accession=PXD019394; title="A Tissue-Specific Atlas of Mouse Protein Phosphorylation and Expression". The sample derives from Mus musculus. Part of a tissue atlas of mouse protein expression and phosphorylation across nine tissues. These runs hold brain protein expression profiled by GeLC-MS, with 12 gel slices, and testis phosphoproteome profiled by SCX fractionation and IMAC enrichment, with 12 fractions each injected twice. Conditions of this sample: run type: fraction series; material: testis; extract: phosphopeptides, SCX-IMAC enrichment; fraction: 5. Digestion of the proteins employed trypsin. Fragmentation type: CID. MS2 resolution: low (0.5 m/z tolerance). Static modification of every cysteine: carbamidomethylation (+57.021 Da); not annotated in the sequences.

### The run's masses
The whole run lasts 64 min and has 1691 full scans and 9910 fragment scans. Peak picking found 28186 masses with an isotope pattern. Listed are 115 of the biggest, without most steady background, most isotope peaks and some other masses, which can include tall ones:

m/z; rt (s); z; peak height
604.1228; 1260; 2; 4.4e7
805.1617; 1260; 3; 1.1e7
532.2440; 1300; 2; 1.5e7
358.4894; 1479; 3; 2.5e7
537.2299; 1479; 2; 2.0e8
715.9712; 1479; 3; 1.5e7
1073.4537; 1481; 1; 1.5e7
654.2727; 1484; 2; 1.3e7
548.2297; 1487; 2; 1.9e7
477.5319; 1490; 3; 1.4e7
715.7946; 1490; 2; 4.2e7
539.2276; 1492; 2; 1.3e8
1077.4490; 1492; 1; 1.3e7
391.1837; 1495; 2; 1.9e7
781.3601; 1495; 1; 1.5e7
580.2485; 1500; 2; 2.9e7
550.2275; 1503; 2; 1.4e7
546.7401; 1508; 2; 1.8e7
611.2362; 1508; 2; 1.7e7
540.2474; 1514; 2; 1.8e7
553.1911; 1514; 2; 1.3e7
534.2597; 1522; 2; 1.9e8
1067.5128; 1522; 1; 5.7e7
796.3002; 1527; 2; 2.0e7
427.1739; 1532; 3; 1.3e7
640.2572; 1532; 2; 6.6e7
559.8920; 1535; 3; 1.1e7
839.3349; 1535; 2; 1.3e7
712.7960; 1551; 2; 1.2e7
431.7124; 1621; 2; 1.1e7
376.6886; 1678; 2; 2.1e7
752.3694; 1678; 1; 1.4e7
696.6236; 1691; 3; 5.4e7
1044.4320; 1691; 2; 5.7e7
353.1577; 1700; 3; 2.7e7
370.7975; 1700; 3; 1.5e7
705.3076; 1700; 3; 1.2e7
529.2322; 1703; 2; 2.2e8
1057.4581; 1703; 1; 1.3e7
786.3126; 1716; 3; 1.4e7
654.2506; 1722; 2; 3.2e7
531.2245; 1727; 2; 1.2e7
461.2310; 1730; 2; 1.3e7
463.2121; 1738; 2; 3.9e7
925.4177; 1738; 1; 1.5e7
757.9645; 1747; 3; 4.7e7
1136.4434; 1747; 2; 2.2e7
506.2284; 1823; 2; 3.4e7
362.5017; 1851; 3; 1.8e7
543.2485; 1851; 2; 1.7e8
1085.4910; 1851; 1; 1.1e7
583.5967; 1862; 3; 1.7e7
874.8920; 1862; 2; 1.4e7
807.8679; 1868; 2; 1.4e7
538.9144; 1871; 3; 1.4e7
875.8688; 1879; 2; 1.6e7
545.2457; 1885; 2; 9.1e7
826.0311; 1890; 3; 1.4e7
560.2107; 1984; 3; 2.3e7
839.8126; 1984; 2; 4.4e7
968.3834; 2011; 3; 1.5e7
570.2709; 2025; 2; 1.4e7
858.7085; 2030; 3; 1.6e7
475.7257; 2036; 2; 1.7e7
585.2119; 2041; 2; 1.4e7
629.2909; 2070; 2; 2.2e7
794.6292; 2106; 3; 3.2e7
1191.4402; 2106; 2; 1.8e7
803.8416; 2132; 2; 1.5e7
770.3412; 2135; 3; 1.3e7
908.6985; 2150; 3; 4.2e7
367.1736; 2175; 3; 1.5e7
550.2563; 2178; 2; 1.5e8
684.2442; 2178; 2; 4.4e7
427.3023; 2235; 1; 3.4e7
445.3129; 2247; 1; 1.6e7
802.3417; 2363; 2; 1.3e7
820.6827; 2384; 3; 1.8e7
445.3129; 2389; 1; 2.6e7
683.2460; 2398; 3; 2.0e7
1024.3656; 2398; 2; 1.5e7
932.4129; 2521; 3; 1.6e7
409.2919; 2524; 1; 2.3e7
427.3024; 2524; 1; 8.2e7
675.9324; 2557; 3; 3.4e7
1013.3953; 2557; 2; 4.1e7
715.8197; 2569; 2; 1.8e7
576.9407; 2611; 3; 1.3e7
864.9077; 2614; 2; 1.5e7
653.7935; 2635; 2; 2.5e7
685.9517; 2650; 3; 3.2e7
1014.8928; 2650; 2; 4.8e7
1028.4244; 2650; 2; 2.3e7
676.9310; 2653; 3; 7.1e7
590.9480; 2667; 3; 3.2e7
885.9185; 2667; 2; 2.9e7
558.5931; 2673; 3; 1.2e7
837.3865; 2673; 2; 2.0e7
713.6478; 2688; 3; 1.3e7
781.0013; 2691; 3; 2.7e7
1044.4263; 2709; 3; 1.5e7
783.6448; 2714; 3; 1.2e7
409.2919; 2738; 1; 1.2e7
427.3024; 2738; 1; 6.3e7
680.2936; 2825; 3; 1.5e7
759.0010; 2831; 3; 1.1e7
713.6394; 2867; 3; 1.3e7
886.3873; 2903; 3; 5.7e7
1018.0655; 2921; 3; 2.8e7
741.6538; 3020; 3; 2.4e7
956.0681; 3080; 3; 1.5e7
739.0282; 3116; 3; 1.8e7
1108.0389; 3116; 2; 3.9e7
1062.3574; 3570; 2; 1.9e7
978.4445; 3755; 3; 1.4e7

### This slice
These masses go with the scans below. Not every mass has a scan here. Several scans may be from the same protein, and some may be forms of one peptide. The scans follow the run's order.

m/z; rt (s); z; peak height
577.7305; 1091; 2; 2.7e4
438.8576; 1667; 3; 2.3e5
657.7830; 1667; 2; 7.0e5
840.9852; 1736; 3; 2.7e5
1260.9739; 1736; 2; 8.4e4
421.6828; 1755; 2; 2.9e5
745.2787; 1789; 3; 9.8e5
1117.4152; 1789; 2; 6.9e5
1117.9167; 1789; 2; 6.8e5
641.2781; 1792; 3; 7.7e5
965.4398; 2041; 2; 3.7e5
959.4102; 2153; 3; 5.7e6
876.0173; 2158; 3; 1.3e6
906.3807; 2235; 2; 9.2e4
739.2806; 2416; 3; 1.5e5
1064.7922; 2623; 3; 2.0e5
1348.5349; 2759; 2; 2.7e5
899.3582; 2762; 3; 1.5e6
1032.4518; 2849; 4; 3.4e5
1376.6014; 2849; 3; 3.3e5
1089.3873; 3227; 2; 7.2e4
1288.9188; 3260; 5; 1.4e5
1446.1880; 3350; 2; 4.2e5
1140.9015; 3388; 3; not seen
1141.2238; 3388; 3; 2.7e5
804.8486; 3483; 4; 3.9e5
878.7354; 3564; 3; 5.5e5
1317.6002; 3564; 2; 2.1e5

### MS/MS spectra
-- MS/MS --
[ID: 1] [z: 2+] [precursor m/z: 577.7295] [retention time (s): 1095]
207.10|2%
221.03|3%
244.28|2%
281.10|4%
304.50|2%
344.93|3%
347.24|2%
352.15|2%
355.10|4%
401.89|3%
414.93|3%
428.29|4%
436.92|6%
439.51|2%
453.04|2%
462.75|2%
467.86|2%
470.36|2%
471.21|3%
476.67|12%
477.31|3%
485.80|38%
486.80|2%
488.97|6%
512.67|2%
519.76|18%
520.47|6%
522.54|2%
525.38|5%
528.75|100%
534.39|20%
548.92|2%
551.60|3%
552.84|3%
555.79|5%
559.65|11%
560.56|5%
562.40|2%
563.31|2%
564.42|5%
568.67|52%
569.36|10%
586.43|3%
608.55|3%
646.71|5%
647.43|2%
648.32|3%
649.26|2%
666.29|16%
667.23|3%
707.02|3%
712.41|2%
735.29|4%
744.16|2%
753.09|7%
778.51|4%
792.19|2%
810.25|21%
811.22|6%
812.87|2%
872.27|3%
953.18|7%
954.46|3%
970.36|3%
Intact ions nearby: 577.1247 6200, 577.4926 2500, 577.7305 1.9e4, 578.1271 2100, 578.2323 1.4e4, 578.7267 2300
Best hit: SPCGSPTGS[+79.9663]PK
Estimated confidence: 95%
From: E3 ubiquitin-protein ligase CBL-B (Cblb, Q3TTA7)
Fragment matches: b3 = 344.93, y9-H2O^2+ = 476.67, y9^2+ = 485.80, b5 = 488.97, precursor-H3PO4^2+ = 528.75, y10^2+ = 534.39, precursor-H2O^2+ = 568.67, y6-H2O = 648.32, y6 = 666.29, y6 isotope = 667.23, y8-H3PO4 = 712.41, y7-H2O = 735.29, y8-H2O = 792.19, y8 = 810.25, y8 isotope = 811.22, y9-H3PO4 = 872.27, y9-NH3 = 953.18, y9 = 970.36

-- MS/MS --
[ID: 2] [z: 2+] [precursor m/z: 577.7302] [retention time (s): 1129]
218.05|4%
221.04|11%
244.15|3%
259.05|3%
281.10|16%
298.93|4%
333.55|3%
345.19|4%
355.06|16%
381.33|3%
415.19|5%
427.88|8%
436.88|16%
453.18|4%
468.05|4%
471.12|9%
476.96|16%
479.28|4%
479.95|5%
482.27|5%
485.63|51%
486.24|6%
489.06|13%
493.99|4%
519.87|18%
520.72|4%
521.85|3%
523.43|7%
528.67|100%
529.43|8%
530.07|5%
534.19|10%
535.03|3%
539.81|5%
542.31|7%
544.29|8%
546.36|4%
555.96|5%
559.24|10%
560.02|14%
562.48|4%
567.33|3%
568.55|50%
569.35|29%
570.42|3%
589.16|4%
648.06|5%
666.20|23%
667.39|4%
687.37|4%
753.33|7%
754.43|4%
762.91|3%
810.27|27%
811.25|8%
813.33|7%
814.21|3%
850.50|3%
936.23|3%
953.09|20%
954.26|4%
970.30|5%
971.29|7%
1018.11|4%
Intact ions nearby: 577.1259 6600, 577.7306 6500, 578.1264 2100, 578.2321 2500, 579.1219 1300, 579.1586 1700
Same precursor as scan 1. Recurring here: that scan's b3, b5, y6, y8, y9, y9^2+ and y10^2+.
Best hit: SPCGSPTGS[+79.9663]PK
Estimated confidence: 98%
From: E3 ubiquitin-protein ligase CBL-B (Cblb, Q3TTA7)
Fragment matches: y2 = 244.15, b3 = 345.19, y9-H3PO4^2+ = 436.88, y4 = 468.05, y5-H3PO4 or b5-H2O = 471.12, y9^2+ = 485.63, b5 = 489.06, precursor-H3PO4^2+ = 528.67, y10^2+ = 534.19, precursor-H2O^2+ = 568.55, y6 = 666.20, y6 isotope = 667.39, b7 = 687.37, y7 = 753.33, y7 isotope = 754.43, y8 = 810.27, y8 isotope = 811.25, b9-H3PO4 = 813.33, b9-H3PO4 isotope = 814.21, y9 = 970.30

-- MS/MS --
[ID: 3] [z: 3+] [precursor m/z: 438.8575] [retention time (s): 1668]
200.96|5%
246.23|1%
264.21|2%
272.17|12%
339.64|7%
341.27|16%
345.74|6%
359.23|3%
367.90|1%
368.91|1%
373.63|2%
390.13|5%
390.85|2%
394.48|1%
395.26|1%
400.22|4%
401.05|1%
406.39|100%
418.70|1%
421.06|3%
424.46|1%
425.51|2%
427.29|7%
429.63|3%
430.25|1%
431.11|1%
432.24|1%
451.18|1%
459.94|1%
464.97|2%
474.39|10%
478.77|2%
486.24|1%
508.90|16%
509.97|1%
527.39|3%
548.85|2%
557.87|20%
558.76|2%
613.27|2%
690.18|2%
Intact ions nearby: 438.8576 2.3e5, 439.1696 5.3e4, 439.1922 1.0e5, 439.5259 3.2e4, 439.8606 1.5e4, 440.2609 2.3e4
Best hit: AES[+79.9663]PRS[+79.9663]PALAR
Estimated confidence: 99%
From: Kinesin-like protein KIF18B (Kif18b, Q6PFD6)
Fragment matches: b2 = 200.96, y5^2+ = 264.21, y3-H2O = 341.27, b6-H3PO4^2+ = 345.74, y3 = 359.23, precursor-H3PO4^3+ = 406.39, b8-H3PO4^2+ = 429.63, y8^2+ = 474.39, y9-H3PO4^2+ = 508.90, y5 = 527.39, y9^2+ = 557.87

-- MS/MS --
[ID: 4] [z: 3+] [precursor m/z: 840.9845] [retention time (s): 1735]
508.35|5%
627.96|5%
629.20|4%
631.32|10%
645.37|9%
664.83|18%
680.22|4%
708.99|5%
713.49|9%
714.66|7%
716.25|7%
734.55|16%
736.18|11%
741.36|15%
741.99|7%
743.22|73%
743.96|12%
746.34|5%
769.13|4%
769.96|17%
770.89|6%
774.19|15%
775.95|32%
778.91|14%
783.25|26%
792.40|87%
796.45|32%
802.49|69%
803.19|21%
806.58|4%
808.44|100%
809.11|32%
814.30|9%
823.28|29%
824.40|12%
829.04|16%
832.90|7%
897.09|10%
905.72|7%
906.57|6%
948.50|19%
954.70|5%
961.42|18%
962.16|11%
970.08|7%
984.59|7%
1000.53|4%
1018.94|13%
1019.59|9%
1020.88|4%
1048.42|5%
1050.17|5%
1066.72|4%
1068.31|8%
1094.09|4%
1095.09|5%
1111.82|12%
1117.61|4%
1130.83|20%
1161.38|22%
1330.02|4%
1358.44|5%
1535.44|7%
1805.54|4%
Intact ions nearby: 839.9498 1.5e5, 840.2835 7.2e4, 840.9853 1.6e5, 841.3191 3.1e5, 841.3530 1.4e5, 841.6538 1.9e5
Best hit: AESVS[+79.9663]S[+79.9663]DEEVHGSVDSDNQQNK
Estimated confidence: 90%
Other possibilities: AES[+79.9663]VSS[+79.9663]DEEVHGSVDSDNQQNK 5%
From: Zinc fingers and homeoboxes protein 1 (Zhx1, P70121)
Fragment matches for the first candidate: y5 = 631.32, b12-H3PO4^2+ = 645.37, y12^2+ = 664.83, y6 = 746.34, y14-H2O^2+ = 769.96, y14^2+ = 778.91, precursor-H3PO4^3+ = 808.44, b17-H3PO4^2+ = 897.09, y8 = 948.50, y17^2+ = 984.59, y18-H3PO4^2+ = 1018.94, b19^2+ = 1066.72, y20-H3PO4^2+ = 1111.82, b20^2+ = 1130.83, y20^2+ = 1161.38

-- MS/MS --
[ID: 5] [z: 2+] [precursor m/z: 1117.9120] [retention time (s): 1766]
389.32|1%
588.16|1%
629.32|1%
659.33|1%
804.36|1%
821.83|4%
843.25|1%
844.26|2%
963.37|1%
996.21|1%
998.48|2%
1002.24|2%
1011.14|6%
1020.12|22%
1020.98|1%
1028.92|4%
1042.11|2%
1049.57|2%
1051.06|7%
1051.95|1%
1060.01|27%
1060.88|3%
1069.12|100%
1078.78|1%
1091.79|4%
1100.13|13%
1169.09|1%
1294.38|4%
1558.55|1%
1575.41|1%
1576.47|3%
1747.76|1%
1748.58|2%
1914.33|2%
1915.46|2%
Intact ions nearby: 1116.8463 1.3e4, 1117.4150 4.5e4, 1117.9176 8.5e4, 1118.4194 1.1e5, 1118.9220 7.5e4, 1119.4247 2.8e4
Best hit: RYS[+79.9663]GDS[+79.9663]DSSASSAQ[+0.9840]SGPMGAR
Estimated confidence: 70%
From: GAS2-like protein 1 (Gas2l1, Q8JZP9), if the peptide is right
Fragment matches: b7-H3PO4 = 843.25, b8-NH3 = 1011.14, precursor-H3PO4^2+ = 1069.12, y14 = 1294.38, y16 = 1576.47

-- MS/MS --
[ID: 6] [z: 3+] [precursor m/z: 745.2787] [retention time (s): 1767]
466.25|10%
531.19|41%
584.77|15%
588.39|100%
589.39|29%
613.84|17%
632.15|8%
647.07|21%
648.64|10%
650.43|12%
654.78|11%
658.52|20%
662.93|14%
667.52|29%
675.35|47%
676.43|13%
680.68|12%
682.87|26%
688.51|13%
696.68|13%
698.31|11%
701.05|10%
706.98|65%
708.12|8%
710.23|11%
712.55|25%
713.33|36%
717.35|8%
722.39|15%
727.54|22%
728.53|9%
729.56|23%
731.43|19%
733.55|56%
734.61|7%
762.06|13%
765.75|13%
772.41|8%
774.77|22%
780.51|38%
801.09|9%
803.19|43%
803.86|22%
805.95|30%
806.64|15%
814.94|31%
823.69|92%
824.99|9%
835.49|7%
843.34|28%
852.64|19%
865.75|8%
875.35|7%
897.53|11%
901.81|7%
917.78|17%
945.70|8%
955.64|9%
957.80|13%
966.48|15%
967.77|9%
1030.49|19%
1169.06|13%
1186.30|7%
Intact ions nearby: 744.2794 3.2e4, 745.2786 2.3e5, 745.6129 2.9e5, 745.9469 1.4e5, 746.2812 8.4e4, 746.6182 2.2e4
Best hit: RYSGDSDSSAS[+79.9663]S[+79.9663]AQSGPMGAR
Estimated confidence: 10%
Other possibilities: RYS[+79.9663]GDS[+79.9663]DSSASSAQSGPMGAR 5%; RYSGDS[+79.9663]DSSASS[+79.9663]AQSGPMGAR 5%; RYSGDSDS[+79.9663]SASS[+79.9663]AQSGPMGAR 5%
From: GAS2-like protein 1 (Gas2l1, Q8JZP9), if the peptide is right
Fragment matches for the first candidate: y5 = 531.19, y6 = 588.39, y6 isotope = 589.39, b13-H3PO4^2+ = 667.52, y7 = 675.35, y7 isotope = 676.43, b12^2+ = 680.68, y14^2+ = 727.54, b14-H3PO4^2+ = 731.43, b15-H3PO4^2+ = 774.77, b14^2+ = 780.51, y8 or b16-H3PO4^2+ = 803.19, b15-H2O^2+ = 814.94, b15^2+ = 823.69, b19-H3PO4^2+ = 945.70, b18^2+ = 966.48, b20^2+ or y20-H2O^2+ = 1030.49

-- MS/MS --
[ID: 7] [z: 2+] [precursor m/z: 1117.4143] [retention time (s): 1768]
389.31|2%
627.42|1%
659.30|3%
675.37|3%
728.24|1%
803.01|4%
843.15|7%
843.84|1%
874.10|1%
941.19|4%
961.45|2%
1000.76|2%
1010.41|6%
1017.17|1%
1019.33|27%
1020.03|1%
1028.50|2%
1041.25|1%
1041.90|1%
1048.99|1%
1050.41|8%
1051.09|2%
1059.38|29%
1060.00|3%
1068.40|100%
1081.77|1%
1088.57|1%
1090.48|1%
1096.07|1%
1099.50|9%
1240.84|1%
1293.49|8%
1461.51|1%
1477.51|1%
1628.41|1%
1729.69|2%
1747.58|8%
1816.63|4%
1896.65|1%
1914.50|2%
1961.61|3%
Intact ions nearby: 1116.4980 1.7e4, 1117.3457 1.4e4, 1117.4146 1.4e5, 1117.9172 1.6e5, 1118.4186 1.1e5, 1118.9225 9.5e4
Best hit: RYS[+79.9663]GDS[+79.9663]DSSASSAQSGPMGAR
Estimated confidence: 90%
Other possibilities: RY[+79.9663]SGDS[+79.9663]DSSASSAQSGPMGAR 5%
From: GAS2-like protein 1 (Gas2l1, Q8JZP9)
Fragment matches for the first candidate: b3-H3PO4 = 389.31, b5 = 659.30, y7 = 675.37, b6-H3PO4 = 728.24, b7-H3PO4 = 843.15, b7 = 941.19, b8-H2O = 1010.41, b9-H3PO4 = 1017.17, b8 = 1028.50, precursor-H3PO4^2+ = 1068.40, y14 = 1293.49, b14-H3PO4 = 1461.51, y16-H3PO4 = 1477.51, y18 = 1747.58, y19-H3PO4 = 1816.63, b20-H3PO4 = 1961.61

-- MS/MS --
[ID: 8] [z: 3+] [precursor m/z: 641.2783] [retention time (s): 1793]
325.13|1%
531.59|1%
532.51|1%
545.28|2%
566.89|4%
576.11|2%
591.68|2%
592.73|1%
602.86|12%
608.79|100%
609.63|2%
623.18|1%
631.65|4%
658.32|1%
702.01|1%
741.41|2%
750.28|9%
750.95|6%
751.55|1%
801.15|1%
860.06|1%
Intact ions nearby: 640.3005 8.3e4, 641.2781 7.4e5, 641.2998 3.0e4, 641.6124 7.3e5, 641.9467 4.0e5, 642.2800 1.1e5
Best hit: GS[+79.9663]PTPSPRPGS[+79.9663]PVPGSER
Estimated confidence: 80%
Other possibilities: GSPT[+79.9663]PSPRPGS[+79.9663]PVPGSER 5%
From: GAS2-like protein 1 (Gas2l1, Q8JZP9)
Fragment matches for the first candidate: y5 = 545.28, y16^3+ = 566.89, precursor-H3PO4^3+ = 608.79, y7 = 741.41, y14^2+ = 750.28

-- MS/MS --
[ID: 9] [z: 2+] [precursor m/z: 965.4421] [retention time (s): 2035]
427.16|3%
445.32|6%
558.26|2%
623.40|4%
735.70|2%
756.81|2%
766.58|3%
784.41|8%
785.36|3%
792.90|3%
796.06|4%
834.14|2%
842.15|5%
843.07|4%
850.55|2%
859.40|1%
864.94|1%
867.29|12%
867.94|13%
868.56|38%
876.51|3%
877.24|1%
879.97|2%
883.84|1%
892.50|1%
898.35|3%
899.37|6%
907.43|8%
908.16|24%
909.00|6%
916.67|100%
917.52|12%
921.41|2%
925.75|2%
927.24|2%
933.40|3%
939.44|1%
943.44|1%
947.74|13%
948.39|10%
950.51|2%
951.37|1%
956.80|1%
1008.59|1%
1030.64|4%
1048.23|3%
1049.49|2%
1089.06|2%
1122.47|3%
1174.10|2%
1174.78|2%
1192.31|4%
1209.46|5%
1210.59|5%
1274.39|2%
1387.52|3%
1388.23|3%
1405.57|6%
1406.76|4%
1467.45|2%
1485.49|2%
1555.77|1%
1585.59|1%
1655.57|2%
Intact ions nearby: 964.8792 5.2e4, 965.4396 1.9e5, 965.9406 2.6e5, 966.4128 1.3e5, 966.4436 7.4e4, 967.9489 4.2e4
Best hit: TQQS[+79.9663]PVSNGS[+79.9663]PELGIKK
Estimated confidence: 75%
Other possibilities: T[+79.9663]QQSPVSNGS[+79.9663]PELGIKK 25%
From: ETS-related transcription factor Elf-2 (Elf2, Q9JHC9)
Fragment matches for the first candidate: y4 = 445.32, b6-H3PO4 = 623.40, y7-H2O = 766.58, y7 = 784.41, y7 isotope = 785.36, precursor-H3PO4^2+ = 916.67, y8-H2O = 933.40, b10-H3PO4 = 1048.23, y10 = 1122.47, y11 = 1209.46, b12-H3PO4 = 1274.39, y13 = 1405.57, y13 isotope = 1406.76

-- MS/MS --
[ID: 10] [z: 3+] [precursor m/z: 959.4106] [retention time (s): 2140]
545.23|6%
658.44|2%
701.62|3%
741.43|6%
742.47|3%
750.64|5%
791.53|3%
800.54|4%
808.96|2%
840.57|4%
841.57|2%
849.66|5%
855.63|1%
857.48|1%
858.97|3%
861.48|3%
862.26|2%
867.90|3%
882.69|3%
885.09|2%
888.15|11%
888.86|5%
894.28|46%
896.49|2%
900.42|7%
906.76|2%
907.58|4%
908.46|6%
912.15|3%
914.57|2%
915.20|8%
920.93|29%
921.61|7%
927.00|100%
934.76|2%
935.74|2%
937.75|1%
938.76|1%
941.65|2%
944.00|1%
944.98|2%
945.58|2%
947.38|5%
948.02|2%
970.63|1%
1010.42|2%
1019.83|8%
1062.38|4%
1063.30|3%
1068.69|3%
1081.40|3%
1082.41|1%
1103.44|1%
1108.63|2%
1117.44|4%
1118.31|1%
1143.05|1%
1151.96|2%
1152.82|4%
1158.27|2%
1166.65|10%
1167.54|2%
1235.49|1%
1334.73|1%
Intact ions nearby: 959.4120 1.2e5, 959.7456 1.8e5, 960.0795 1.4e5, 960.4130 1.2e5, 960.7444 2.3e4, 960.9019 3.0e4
Best hit: TGTFS[+79.9663]PQRGS[+79.9663]PTPSPRPGS[+79.9663]PVPGSER
Estimated confidence: 65%
Other possibilities: TGTFS[+79.9663]PQRGSPT[+79.9663]PSPRPGS[+79.9663]PVPGSER 10%; TGTFS[+79.9663]PQRGSPTPS[+79.9663]PRPGS[+79.9663]PVPGSER 5%; T[+79.9663]GTFSPQRGS[+79.9663]PTPSPRPGS[+79.9663]PVPGSER 5%
From: GAS2-like protein 1 (Gas2l1, Q8JZP9)
Fragment matches for the first candidate: y5 = 545.23, y7 = 741.43, y7 isotope = 742.47, y14^2+ = 750.64, y16-H3PO4^2+ = 800.54, y16^2+ = 849.66, b16-H3PO4^2+ = 858.97, b17-H3PO4^2+ = 907.58, y8 = 908.46, precursor-H3PO4^3+ = 927.00, y10 = 1062.38, y10 isotope = 1063.30, b10-H3PO4 = 1081.40, b10-H3PO4 isotope = 1082.41, y21^2+ = 1151.96, b21^2+ = 1166.65

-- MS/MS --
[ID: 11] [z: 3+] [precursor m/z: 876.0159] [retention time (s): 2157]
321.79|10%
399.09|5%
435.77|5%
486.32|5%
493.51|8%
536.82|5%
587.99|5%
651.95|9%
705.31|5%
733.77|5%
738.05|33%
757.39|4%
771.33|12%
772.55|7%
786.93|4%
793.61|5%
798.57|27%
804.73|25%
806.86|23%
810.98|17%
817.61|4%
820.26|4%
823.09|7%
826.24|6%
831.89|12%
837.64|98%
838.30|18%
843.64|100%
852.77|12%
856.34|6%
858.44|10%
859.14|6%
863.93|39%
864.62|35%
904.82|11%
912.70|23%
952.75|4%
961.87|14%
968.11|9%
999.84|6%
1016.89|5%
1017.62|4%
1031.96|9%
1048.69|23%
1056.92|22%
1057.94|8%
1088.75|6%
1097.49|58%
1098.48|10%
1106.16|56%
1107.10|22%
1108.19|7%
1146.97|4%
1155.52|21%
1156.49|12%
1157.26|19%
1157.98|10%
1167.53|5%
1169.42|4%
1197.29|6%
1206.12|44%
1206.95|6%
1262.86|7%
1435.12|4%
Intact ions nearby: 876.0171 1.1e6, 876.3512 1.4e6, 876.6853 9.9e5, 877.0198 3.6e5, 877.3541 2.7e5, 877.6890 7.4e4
Best hit: NTTVCEIS[+79.9663]S[+79.9663]GDETSDIDRPGGQK
Estimated confidence: 90%
From: Germ cell nuclear acidic protein (Gcna, A0A1D9BZF0)
Fragment matches: y6^2+ = 321.79, b4-NH3 = 399.09, y8^2+ = 435.77, y5 = 486.32, y10^2+ = 536.82, y12^2+ = 651.95, b6 = 705.31, y14^2+ = 738.05, y7 = 757.39, y21^3+ = 804.73, y22^3+ = 838.30, precursor-H3PO4^3+ = 843.64, y16^2+ = 904.82, y17-H3PO4^2+ = 912.70, y17^2+ = 961.87, y18-H2O^2+ = 1016.89, y19-H3PO4^2+ = 1056.92, y19^2+ = 1106.16, y20^2+ = 1155.52, y21-H3PO4^2+ = 1157.26, b21-H2O^2+ = 1167.53, y21^2+ = 1206.12

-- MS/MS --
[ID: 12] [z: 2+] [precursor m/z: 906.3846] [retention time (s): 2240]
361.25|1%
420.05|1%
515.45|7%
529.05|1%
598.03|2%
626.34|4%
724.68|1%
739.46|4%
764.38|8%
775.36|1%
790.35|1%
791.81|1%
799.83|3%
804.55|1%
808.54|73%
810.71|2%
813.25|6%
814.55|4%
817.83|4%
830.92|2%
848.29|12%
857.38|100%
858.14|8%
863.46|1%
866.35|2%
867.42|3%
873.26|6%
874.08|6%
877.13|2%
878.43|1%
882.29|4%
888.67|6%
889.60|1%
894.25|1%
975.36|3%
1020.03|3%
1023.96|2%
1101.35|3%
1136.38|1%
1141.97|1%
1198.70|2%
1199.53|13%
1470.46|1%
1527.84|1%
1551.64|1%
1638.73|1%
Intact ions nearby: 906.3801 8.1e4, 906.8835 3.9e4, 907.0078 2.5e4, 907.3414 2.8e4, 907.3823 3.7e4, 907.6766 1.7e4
Best hit: SVPTAYRMS[+79.9663]GS[+79.9663]PGVSR
Estimated confidence: 80%
Other possibilities: SVPT[+79.9663]AYRMSGS[+79.9663]PGVSR 5%
From: Splicing factor, suppressor of white-apricot homolog (Sfswap, Q3USH5)
Fragment matches for the first candidate: y3 = 361.25, y5 = 515.45, y7 = 739.46, y14-H3PO4^2+ = 764.38, y8-H3PO4 = 808.54, y14^2+ = 813.25, precursor-H3PO4^2+ = 857.38, b9-H3PO4 = 975.36, b11-H3PO4 = 1199.53

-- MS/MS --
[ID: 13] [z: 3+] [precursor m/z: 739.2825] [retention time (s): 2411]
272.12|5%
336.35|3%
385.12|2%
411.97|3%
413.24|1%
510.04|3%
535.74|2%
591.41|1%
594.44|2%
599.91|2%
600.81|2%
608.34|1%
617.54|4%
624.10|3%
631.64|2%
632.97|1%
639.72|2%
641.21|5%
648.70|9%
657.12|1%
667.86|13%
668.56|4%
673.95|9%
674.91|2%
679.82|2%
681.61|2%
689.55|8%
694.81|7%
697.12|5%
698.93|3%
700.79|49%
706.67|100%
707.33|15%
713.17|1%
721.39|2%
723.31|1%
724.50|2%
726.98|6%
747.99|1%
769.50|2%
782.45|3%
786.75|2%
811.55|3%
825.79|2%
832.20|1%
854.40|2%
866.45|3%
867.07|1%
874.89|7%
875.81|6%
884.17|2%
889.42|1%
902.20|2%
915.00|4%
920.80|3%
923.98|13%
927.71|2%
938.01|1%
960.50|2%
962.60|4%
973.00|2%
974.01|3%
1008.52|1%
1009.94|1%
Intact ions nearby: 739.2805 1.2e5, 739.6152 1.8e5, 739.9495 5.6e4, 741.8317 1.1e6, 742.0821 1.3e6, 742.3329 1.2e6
Best hit: S[+79.9663]SSRGS[+79.9663]PTPEWDMKAS[+79.9663]PR
Estimated confidence: 35%
Other possibilities: SSS[+79.9663]RGS[+79.9663]PTPEWDMKAS[+79.9663]PR 30%; SS[+79.9663]SRGS[+79.9663]PTPEWDMKAS[+79.9663]PR 20%
From: Kinesin-like protein KIF24 (Kif24, Q6NWW5), if the peptide is right
Fragment matches for the first candidate: y2 = 272.12, y6-H3PO4^2+ = 336.35, y8^2+ = 535.74, b6-H3PO4 = 624.10, y12-H3PO4^2+ = 698.93, precursor-H3PO4^3+ = 706.67, b7-H3PO4 = 721.39, b12^2+ = 724.50, y6 = 769.50, y13-H3PO4^2+ = 782.45, y7-H2O = 866.45, b8-H2O = 902.20, b16-H3PO4^2+ = 923.98

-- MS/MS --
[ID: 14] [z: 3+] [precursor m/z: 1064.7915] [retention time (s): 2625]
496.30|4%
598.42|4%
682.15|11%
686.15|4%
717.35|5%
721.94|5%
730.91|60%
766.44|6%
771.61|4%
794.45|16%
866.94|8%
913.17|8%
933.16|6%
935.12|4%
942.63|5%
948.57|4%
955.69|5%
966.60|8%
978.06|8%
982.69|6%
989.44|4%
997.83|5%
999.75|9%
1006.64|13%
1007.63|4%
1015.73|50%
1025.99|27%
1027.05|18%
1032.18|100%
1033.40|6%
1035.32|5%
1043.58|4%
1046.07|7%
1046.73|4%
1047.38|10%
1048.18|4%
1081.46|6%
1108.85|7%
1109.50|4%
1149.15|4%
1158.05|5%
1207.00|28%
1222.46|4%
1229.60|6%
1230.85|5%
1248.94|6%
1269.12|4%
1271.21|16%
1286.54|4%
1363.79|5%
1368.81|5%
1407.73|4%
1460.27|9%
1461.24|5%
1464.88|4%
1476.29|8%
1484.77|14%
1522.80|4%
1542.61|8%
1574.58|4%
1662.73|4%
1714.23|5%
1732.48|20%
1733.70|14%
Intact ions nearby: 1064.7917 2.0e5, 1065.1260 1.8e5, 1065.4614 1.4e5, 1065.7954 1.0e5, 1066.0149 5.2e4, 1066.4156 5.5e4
Best hit: [-17.0265]-QSEQPVKPVGPVMDDAAPEDSAS[+79.9663]PVS[+79.9663]QQR
Estimated confidence: 65%
Other possibilities: [-17.0265]-QSEQPVKPVGPVMDDAAPEDS[+79.9663]ASPVS[+79.9663]QQR 25%; [-17.0265]-QSEQPVKPVGPVMDDAAPEDS[+79.9663]AS[+79.9663]PVSQQR 5%
From: TP53-binding protein 1 (Tp53bp1, P70399)
Fragment matches for the first candidate: y11^2+ or y12-H3PO4^2+ = 682.15, y13-H3PO4^2+ = 717.35, y12^2+ = 730.91, y6 = 794.45, b17^2+ = 866.94, y17-H3PO4^2+ = 933.16, y20^2+ = 1108.85, y21-H3PO4^2+ = 1109.50, y22^2+ = 1207.00, b12 = 1229.60, b25-H3PO4^2+ = 1248.94, y23^2+ or y24-H3PO4^2+ = 1271.21, y25^2+ = 1368.81, y12 = 1460.27, y12 isotope = 1461.24, b17 = 1732.48

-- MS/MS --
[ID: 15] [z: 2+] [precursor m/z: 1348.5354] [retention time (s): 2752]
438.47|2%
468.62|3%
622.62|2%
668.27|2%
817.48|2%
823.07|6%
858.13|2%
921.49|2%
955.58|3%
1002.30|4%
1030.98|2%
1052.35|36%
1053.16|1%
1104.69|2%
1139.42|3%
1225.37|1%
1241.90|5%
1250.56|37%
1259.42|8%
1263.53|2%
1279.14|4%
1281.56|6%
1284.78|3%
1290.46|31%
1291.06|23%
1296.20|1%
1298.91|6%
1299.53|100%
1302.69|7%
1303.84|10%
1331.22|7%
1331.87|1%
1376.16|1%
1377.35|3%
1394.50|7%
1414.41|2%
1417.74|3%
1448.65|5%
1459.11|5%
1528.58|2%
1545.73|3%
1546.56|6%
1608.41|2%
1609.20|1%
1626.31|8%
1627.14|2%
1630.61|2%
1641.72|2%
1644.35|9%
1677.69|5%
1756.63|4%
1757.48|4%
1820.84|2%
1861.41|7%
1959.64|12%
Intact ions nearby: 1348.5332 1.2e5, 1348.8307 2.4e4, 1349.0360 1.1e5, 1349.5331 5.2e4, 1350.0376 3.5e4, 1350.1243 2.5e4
Best hit: NRS[+79.9663]PS[+79.9663]DSDMEDYSPPPSLSEVAR
Estimated confidence: 50%
Other possibilities: NRS[+79.9663]PSDS[+79.9663]DMEDYSPPPSLSEVAR 40%; NRSPS[+79.9663]DS[+79.9663]DMEDYSPPPSLSEVAR 5%
From: Nipped-B-like protein (Nipbl, Q6KCD5)
Fragment matches for the first candidate: y8 = 858.13, y9 = 955.58, b8-NH3 = 1002.30, y10 = 1052.35, y10 isotope = 1053.16, y11 = 1139.42, b10 = 1279.14, y22^2+ = 1291.06, b11-H3PO4 = 1296.20, precursor-H3PO4^2+ = 1299.53, y12 = 1302.69, b11-H2O = 1376.16, b11-NH3 = 1377.35, b11 = 1394.50, y13 = 1417.74, b12-H3PO4 = 1459.11, y14-H2O = 1528.58, b13-H2O = 1626.31, b13-H2O isotope = 1627.14, b13 = 1644.35, y15 = 1677.69

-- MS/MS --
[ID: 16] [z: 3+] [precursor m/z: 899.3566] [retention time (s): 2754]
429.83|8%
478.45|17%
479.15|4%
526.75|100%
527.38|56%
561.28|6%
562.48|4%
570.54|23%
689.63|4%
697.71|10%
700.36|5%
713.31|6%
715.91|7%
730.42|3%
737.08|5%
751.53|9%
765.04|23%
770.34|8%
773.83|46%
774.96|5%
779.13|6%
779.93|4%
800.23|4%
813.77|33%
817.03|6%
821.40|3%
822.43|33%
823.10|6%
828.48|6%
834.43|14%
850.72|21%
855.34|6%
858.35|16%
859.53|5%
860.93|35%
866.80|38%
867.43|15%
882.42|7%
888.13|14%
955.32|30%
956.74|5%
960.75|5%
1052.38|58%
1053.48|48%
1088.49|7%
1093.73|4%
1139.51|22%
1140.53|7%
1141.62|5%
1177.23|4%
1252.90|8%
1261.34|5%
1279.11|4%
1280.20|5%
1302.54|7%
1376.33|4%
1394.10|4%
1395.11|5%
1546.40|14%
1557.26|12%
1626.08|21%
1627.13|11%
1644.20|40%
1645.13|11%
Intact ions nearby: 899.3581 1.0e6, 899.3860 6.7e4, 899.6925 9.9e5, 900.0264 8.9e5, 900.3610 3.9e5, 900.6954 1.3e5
Best hit: NRS[+79.9663]PSDS[+79.9663]DMEDYSPPPSLSEVAR
Estimated confidence: 50%
Other possibilities: NRS[+79.9663]PS[+79.9663]DSDMEDYSPPPSLSEVAR 35%; NRSPS[+79.9663]DS[+79.9663]DMEDYSPPPSLSEVAR 10%
From: Nipped-B-like protein (Nipbl, Q6KCD5)
Fragment matches for the first candidate: y9^2+ = 478.45, b9-H3PO4^2+ or y10^2+ = 526.75, y11^2+ = 570.54, b11^2+ = 697.71, y13-H2O^2+ = 700.36, b12-H3PO4^2+ = 730.42, b6 = 737.08, y14-H2O^2+ or y14-NH3^2+ = 765.04, y14^2+ or b13-H3PO4^2+ = 773.83, b12^2+ = 779.13, b13-H2O^2+ = 813.77, b13^2+ or b14-H3PO4^2+ = 822.43, y8 = 858.35, y8 isotope = 859.53, precursor-H3PO4^3+ = 866.80, y16-H2O^2+ or y16-NH3^2+ = 888.13, y9 = 955.32, y10 = 1052.38, y10 isotope = 1053.48, y11 = 1139.51, y11 isotope = 1140.53, b21-H3PO4^2+ = 1177.23, b22-NH3^2+ or b22-H2O^2+ = 1252.90, b10 = 1279.11, y12 = 1302.54, b11 = 1394.10, y14 or b13-H3PO4 = 1546.40, b12 = 1557.26, b13 = 1644.20, b13 isotope = 1645.13

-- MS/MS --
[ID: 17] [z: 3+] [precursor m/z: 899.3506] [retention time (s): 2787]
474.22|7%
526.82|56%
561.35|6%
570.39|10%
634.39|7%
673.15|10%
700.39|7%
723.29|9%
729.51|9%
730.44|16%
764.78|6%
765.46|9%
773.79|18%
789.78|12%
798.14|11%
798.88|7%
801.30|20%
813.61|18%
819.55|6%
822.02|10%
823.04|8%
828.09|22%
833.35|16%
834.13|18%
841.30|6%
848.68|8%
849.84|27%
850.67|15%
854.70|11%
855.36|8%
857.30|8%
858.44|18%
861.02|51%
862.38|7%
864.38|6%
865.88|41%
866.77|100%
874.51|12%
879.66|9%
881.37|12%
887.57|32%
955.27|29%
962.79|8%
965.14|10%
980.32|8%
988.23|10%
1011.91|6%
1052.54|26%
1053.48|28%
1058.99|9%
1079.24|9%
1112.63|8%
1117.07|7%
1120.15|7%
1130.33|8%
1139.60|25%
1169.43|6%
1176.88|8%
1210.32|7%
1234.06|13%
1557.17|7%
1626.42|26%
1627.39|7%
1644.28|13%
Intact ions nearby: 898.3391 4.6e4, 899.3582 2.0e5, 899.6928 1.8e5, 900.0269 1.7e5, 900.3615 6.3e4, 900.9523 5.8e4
Best hit: NRS[+79.9663]PSDS[+79.9663]DMEDYSPPPSLSEVAR
Estimated confidence: 25%
Other possibilities: NRS[+79.9663]PSDSDMEDY[+79.9663]SPPPSLSEVAR 15%; NRS[+79.9663]PSDSDMEDYS[+79.9663]PPPSLSEVAR 15%; NRS[+79.9663]PS[+79.9663]DSDMEDYSPPPSLSEVAR 15%
From: Nipped-B-like protein (Nipbl, Q6KCD5), if the peptide is right
Fragment matches for the first candidate: y4 = 474.22, b9-H3PO4^2+ or y10^2+ = 526.82, y11^2+ = 570.39, y13-H2O^2+ = 700.39, b12-H3PO4^2+ = 730.44, y14-H2O^2+ = 764.78, b13-H3PO4^2+ or y14^2+ = 773.79, y8 = 858.44, b14-H2O^2+ = 862.38, precursor-H3PO4^3+ = 866.77, b17-H3PO4^2+ = 962.79, y17^2+ = 980.32, b17^2+ = 1011.91, y10 = 1052.54, y20^2+ = 1130.33, y11 = 1139.60, b13-H2O = 1626.42

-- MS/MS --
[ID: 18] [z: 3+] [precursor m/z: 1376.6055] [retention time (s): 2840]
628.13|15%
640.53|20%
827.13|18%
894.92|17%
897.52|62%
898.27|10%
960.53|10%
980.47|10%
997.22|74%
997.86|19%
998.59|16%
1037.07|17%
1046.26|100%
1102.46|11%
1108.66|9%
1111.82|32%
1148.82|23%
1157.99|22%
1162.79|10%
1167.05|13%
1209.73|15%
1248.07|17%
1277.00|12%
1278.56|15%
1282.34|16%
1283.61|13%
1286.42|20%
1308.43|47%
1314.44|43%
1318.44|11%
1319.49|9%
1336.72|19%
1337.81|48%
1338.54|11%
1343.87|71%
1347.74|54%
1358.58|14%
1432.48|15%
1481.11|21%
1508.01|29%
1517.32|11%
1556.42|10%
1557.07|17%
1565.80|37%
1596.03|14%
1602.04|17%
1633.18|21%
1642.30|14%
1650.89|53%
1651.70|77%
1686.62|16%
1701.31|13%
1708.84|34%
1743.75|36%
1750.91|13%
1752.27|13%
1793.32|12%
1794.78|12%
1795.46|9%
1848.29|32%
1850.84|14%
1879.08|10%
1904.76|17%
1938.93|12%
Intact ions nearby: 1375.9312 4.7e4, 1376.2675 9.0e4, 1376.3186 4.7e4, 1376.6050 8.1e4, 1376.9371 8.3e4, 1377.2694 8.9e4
Best hit: ADPQDLADPQDRGDS[+79.9663]Q[+0.9840]DMPSLPGTSDEPIPSGQPVCPR selected as M+1
Estimated confidence: 50%
Other possibilities: ADPQDLADPQDRGDS[+79.9663]QDMPSLPGTSDEPIPSGQPVCPR selected as M+2 20%; ADPQ[+0.9840]DLADPQDRGDS[+79.9663]QDMPSLPGTSDEPIPSGQPVCPR selected as M+1 10%; ADPQDLADPQ[+0.9840]DRGDS[+79.9663]QDMPSLPGTSDEPIPSGQPVCPR selected as M+1 10%
From: Germ cell nuclear acidic protein (Gcna, A0A1D9BZF0)
Fragment matches for the first candidate: b6 = 640.53, y17^2+ = 897.52, y19^2+ = 997.86, y20^2+ = 1046.26, y21^2+ = 1111.82, y35^3+ = 1282.34, y36^3+ = 1314.44, y12 = 1336.72, b25^2+ = 1338.54, precursor-H3PO4^3+ = 1343.87, y27-H3PO4^2+ = 1432.48, y27^2+ = 1481.11, b29^2+ = 1565.80, y30^2+ = 1651.70, b32^2+ = 1686.62, b33-H3PO4^2+ = 1701.31, y31^2+ = 1708.84, b35^2+ = 1848.29, b18-H3PO4 = 1938.93

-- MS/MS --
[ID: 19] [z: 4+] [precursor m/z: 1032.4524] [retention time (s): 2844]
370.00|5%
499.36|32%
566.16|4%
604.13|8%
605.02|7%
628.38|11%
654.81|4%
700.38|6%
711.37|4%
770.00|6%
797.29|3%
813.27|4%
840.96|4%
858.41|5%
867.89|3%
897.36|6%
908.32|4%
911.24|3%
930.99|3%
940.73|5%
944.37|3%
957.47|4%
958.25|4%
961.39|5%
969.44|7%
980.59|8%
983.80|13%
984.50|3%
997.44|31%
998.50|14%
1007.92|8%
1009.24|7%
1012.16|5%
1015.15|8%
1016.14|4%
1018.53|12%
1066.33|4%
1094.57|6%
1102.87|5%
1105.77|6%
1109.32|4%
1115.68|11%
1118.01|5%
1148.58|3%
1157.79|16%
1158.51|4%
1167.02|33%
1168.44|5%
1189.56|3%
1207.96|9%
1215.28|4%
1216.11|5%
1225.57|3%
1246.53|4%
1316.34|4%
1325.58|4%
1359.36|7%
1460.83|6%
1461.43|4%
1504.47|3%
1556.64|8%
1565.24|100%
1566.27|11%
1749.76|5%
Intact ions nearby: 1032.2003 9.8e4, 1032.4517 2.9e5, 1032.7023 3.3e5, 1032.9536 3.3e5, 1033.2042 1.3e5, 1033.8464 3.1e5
Best hit: ADPQDLADPQDRGDS[+79.9663]QDMPSLPGTSDEPIPSGQPVCPR selected as M+1
Estimated confidence: 85%
Other possibilities: ADPQDLADPQDRGDSQDMPS[+79.9663]LPGTSDEPIPSGQPVCPR selected as M+1 5%
From: Germ cell nuclear acidic protein (Gcna, A0A1D9BZF0)
Fragment matches for the first candidate: y9^2+ = 499.36, y11^2+ = 604.13, y5 = 628.38, b7 = 711.37, y14^2+ = 770.00, b18-H3PO4^2+ = 969.44, y9-NH3 = 980.59, y9 = 997.44, y9 isotope = 998.50, b21-H3PO4^2+ = 1118.01, b11-H2O = 1148.58, b21^2+ = 1167.02, y11-H2O = 1189.56, y11 = 1207.96, b29^2+ = 1565.24

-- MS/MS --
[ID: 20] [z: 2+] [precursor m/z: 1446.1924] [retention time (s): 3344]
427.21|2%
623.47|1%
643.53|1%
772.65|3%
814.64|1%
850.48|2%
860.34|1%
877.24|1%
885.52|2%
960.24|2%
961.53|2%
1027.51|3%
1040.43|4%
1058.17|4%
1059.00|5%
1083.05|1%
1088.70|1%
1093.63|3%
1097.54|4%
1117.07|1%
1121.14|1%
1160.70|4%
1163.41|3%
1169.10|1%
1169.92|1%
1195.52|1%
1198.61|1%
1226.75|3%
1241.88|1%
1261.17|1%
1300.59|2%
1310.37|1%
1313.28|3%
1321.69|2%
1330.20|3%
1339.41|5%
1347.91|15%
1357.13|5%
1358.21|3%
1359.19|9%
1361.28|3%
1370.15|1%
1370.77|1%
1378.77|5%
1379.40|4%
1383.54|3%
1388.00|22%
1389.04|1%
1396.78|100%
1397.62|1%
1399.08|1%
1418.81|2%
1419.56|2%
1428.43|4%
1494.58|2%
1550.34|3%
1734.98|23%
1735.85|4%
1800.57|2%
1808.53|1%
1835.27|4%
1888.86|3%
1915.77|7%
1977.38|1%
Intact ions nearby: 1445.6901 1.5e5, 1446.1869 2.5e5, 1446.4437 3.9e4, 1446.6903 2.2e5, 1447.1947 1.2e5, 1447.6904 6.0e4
Best hit: SSGTAS[+79.9663]SVAFT[+79.9663]PLQGLEIVNPQAAEKK selected as M+1
Estimated confidence: 45%
Other possibilities: SSGT[+79.9663]ASSVAFT[+79.9663]PLQGLEIVNPQAAEKK selected as M+1 15%; SSGTASS[+79.9663]VAFT[+79.9663]PLQGLEIVNPQAAEKK selected as M+1 10%; S[+79.9663]SGTASSVAFT[+79.9663]PLQGLEIVNPQAAEKK selected as M+1 10%
From: U4/U6 small nuclear ribonucleoprotein Prp31 (Prpf31, Q8CCF0)
Fragment matches for the first candidate: b10-H3PO4 = 877.24, y8 = 885.52, b11-H3PO4 = 1058.17, y10 = 1097.54, y21^2+ = 1160.70, y11 = 1226.75, y24^2+ = 1330.20, y13-H2O = 1378.77, y16 = 1734.98, y16 isotope = 1735.85, b18-H2O = 1888.86, y17 = 1915.77

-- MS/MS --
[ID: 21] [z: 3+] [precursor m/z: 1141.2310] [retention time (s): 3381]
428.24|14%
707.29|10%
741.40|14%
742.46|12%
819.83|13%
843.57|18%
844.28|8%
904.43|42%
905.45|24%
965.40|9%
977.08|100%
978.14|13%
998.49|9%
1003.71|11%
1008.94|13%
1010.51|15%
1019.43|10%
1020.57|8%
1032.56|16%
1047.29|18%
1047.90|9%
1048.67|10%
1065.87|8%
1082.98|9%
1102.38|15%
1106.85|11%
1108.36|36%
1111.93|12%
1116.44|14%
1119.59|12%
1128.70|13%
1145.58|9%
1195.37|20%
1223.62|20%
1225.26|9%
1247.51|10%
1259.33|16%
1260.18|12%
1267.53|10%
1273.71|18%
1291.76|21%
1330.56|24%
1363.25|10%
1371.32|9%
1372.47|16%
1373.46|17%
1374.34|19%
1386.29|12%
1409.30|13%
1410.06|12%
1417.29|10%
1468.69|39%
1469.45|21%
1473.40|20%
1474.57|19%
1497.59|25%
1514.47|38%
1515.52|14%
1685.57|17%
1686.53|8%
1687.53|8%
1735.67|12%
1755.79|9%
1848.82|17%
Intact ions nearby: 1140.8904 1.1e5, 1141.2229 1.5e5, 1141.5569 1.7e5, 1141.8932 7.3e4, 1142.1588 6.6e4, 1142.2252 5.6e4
Best hit: LLS[+79.9663]PIASNRLPPEPGLPDSYGFDYPTDVGPR selected as M+1
Estimated confidence: 95%
From: Ribonucleoprotein PTB-binding 1 (Raver1, Q9CW46)
Fragment matches: y4 = 428.24, y7 = 741.40, b16-H3PO4^2+ = 819.83, y15^2+ = 843.57, y8 = 904.43, y8 isotope = 905.45, y18^2+ = 977.08, b19-H2O^2+ = 1008.94, y9 = 1019.43, b9 = 1032.56, precursor-H3PO4^3+ = 1108.36, b10 = 1145.58, y22^2+ = 1195.37, y11 = 1223.62, b23^2+ = 1259.33, b24-H3PO4^2+ = 1291.76, y24^2+ = 1330.56, y26^2+ = 1409.30, b13 = 1468.69, y13 = 1473.40, y13 isotope = 1474.57, b27^2+ or b28-H3PO4^2+ = 1497.59, y28^2+ = 1514.47, y15 = 1685.57, y15 isotope = 1686.53

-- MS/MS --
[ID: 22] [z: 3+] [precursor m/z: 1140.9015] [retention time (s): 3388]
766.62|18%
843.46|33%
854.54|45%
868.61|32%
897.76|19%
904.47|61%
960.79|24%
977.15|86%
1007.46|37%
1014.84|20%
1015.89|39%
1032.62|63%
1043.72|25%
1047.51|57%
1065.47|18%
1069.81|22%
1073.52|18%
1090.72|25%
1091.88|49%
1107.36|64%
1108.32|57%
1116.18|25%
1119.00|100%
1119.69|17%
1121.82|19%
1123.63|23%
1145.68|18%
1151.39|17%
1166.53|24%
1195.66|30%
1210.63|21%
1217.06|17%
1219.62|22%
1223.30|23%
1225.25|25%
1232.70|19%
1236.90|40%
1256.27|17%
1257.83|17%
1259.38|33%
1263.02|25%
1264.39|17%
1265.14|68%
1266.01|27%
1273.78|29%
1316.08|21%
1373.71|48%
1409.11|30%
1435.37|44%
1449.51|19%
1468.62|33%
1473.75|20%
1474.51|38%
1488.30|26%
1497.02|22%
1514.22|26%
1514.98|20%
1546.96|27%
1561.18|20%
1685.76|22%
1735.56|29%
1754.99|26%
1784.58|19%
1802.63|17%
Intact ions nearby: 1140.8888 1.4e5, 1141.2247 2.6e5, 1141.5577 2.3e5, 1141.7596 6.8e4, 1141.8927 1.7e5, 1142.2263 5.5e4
Best hit: LLS[+79.9663]PIASNRLPPEPGLPDSYGFDYPTDVGPR
Estimated confidence: 90%
From: Ribonucleoprotein PTB-binding 1 (Raver1, Q9CW46)
Fragment matches: y15^2+ = 843.46, b16^2+ = 868.61, y8 = 904.47, y18^2+ = 977.15, b9 = 1032.62, b10-H3PO4 = 1047.51, b21-H2O^2+ = 1119.00, b10 = 1145.68, y10 = 1166.53, y11 = 1223.30, b23^2+ = 1259.38, y25^2+ = 1373.71, y26^2+ = 1409.11, b13 = 1468.62, y13 = 1473.75, b27-H2O^2+ = 1488.30, b27^2+ = 1497.02, y28^2+ = 1514.22, b28^2+ = 1546.96, y15 = 1685.76

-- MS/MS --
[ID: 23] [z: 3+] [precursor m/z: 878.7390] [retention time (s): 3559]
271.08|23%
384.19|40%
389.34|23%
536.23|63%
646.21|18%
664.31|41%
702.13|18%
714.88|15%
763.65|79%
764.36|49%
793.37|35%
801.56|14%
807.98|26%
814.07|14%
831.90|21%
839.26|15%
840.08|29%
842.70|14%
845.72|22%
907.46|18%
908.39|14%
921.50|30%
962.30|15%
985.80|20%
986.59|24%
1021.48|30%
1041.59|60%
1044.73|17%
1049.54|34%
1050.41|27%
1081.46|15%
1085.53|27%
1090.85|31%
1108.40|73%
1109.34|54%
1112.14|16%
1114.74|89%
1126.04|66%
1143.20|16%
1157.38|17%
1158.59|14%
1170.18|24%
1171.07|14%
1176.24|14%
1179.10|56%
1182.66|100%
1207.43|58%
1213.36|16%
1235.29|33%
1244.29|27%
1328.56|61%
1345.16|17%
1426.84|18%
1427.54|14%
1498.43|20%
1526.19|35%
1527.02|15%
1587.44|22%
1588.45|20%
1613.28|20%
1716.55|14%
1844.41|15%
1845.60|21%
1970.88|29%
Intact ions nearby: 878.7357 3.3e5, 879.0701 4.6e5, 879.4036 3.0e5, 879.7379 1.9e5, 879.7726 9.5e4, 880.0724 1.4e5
Best hit: NGVLPDCLTDGADVVSDLEQEEMK
Estimated confidence: 90%
From: Cilia- and flagella-associated protein 36 (Cfap36, Q8C6E0)
Fragment matches: b3 = 271.08, b4 = 384.19, y4 = 536.23, y5-H2O = 646.21, y5 = 664.31, b15^2+ = 763.65, y6 = 793.37, b18^2+ = 921.50, b19^2+ = 985.80, y8 = 1021.48, b10 = 1085.53, y9 = 1108.40, y9 isotope = 1109.34, b21^2+ = 1114.74, y20^2+ = 1126.04, b22-H2O^2+ = 1170.18, b22^2+ = 1179.10, y21^2+ = 1182.66, y10 = 1207.43, b13 = 1328.56, b14 = 1427.54, b19 = 1970.88

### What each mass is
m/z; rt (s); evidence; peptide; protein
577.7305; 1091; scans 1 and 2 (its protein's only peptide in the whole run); SPCGSPTGS[+79.9663]PK; Cblb (rests on one peptide)
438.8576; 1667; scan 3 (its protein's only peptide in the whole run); AES[+79.9663]PRS[+79.9663]PALAR; Kif18b (rests on one peptide)
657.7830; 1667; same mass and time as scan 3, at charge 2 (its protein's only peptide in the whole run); AES[+79.9663]PRS[+79.9663]PALAR; Kif18b (rests on one peptide)
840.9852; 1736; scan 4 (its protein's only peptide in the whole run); AESVS[+79.9663]S[+79.9663]DEEVHGSVDSDNQQNK (site uncertain); Zhx1 (rests on one peptide)
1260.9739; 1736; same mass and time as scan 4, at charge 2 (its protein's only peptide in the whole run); AESVS[+79.9663]S[+79.9663]DEEVHGSVDSDNQQNK (site uncertain); Zhx1 (rests on one peptide)
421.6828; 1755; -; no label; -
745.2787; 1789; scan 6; RYSGDSDSSAS[+79.9663]S[+79.9663]AQSGPMGAR (only a guess); Gas2l1, if the peptide is right
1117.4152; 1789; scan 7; RYS[+79.9663]GDS[+79.9663]DSSASSAQSGPMGAR (site uncertain); Gas2l1
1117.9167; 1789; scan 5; RYS[+79.9663]GDS[+79.9663]DSSASSAQ[+0.9840]SGPMGAR (uncertain); Gas2l1, if the peptide is right
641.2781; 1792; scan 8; GS[+79.9663]PTPSPRPGS[+79.9663]PVPGSER (site uncertain); Gas2l1
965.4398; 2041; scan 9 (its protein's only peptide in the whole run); TQQS[+79.9663]PVSNGS[+79.9663]PELGIKK (site uncertain); Elf2 (rests on one peptide)
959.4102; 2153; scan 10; TGTFS[+79.9663]PQRGS[+79.9663]PTPSPRPGS[+79.9663]PVPGSER (site uncertain); Gas2l1
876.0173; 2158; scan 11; NTTVCEIS[+79.9663]S[+79.9663]GDETSDIDRPGGQK; Gcna
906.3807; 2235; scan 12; SVPTAYRMS[+79.9663]GS[+79.9663]PGVSR (site uncertain); Sfswap
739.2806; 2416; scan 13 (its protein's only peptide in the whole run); S[+79.9663]SSRGS[+79.9663]PTPEWDMKAS[+79.9663]PR (only a guess); Kif24, if the peptide is right (rests on one peptide)
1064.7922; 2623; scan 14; [-17.0265]-QSEQPVKPVGPVMDDAAPEDSAS[+79.9663]PVS[+79.9663]QQR (site uncertain); Tp53bp1
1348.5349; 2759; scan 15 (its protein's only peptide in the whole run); NRS[+79.9663]PS[+79.9663]DSDMEDYSPPPSLSEVAR (site uncertain); Nipbl (rests on one peptide)
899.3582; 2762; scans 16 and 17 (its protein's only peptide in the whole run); NRS[+79.9663]PSDS[+79.9663]DMEDYSPPPSLSEVAR (site uncertain); Nipbl (rests on one peptide)
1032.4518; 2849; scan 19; ADPQDLADPQDRGDS[+79.9663]QDMPSLPGTSDEPIPSGQPVCPR selected as M+1 (site uncertain); Gcna
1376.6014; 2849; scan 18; ADPQDLADPQDRGDS[+79.9663]Q[+0.9840]DMPSLPGTSDEPIPSGQPVCPR selected as M+1 (uncertain); Gcna
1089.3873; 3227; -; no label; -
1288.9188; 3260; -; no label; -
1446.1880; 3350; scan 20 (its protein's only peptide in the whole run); SSGTAS[+79.9663]SVAFT[+79.9663]PLQGLEIVNPQAAEKK selected as M+1 (site uncertain); Prpf31 (rests on one peptide)
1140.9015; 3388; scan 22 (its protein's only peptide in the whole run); LLS[+79.9663]PIASNRLPPEPGLPDSYGFDYPTDVGPR; Raver1 (rests on one peptide)
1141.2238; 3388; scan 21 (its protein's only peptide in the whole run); LLS[+79.9663]PIASNRLPPEPGLPDSYGFDYPTDVGPR selected as M+1; Raver1 (rests on one peptide)
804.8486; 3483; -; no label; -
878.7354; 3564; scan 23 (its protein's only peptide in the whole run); NGVLPDCLTDGADVVSDLEQEEMK; Cfap36 (rests on one peptide)
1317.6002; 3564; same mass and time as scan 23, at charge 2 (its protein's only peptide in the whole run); NGVLPDCLTDGADVVSDLEQEEMK; Cfap36 (rests on one peptide)

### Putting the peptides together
- Scans 7, 8 and 10: 3 peptides of GAS2-like protein 1 (Gas2l1, Q8JZP9). These scans cover residues 288-313 and 350-370 of its 678 residues. Scans 5 and 6 may belong here too.
- Scans 11, 18 and 19: 2 peptides of Germ cell nuclear acidic protein (Gcna, A0A1D9BZF0). These scans cover residues 83-105 and 435-472 of its 507 residues.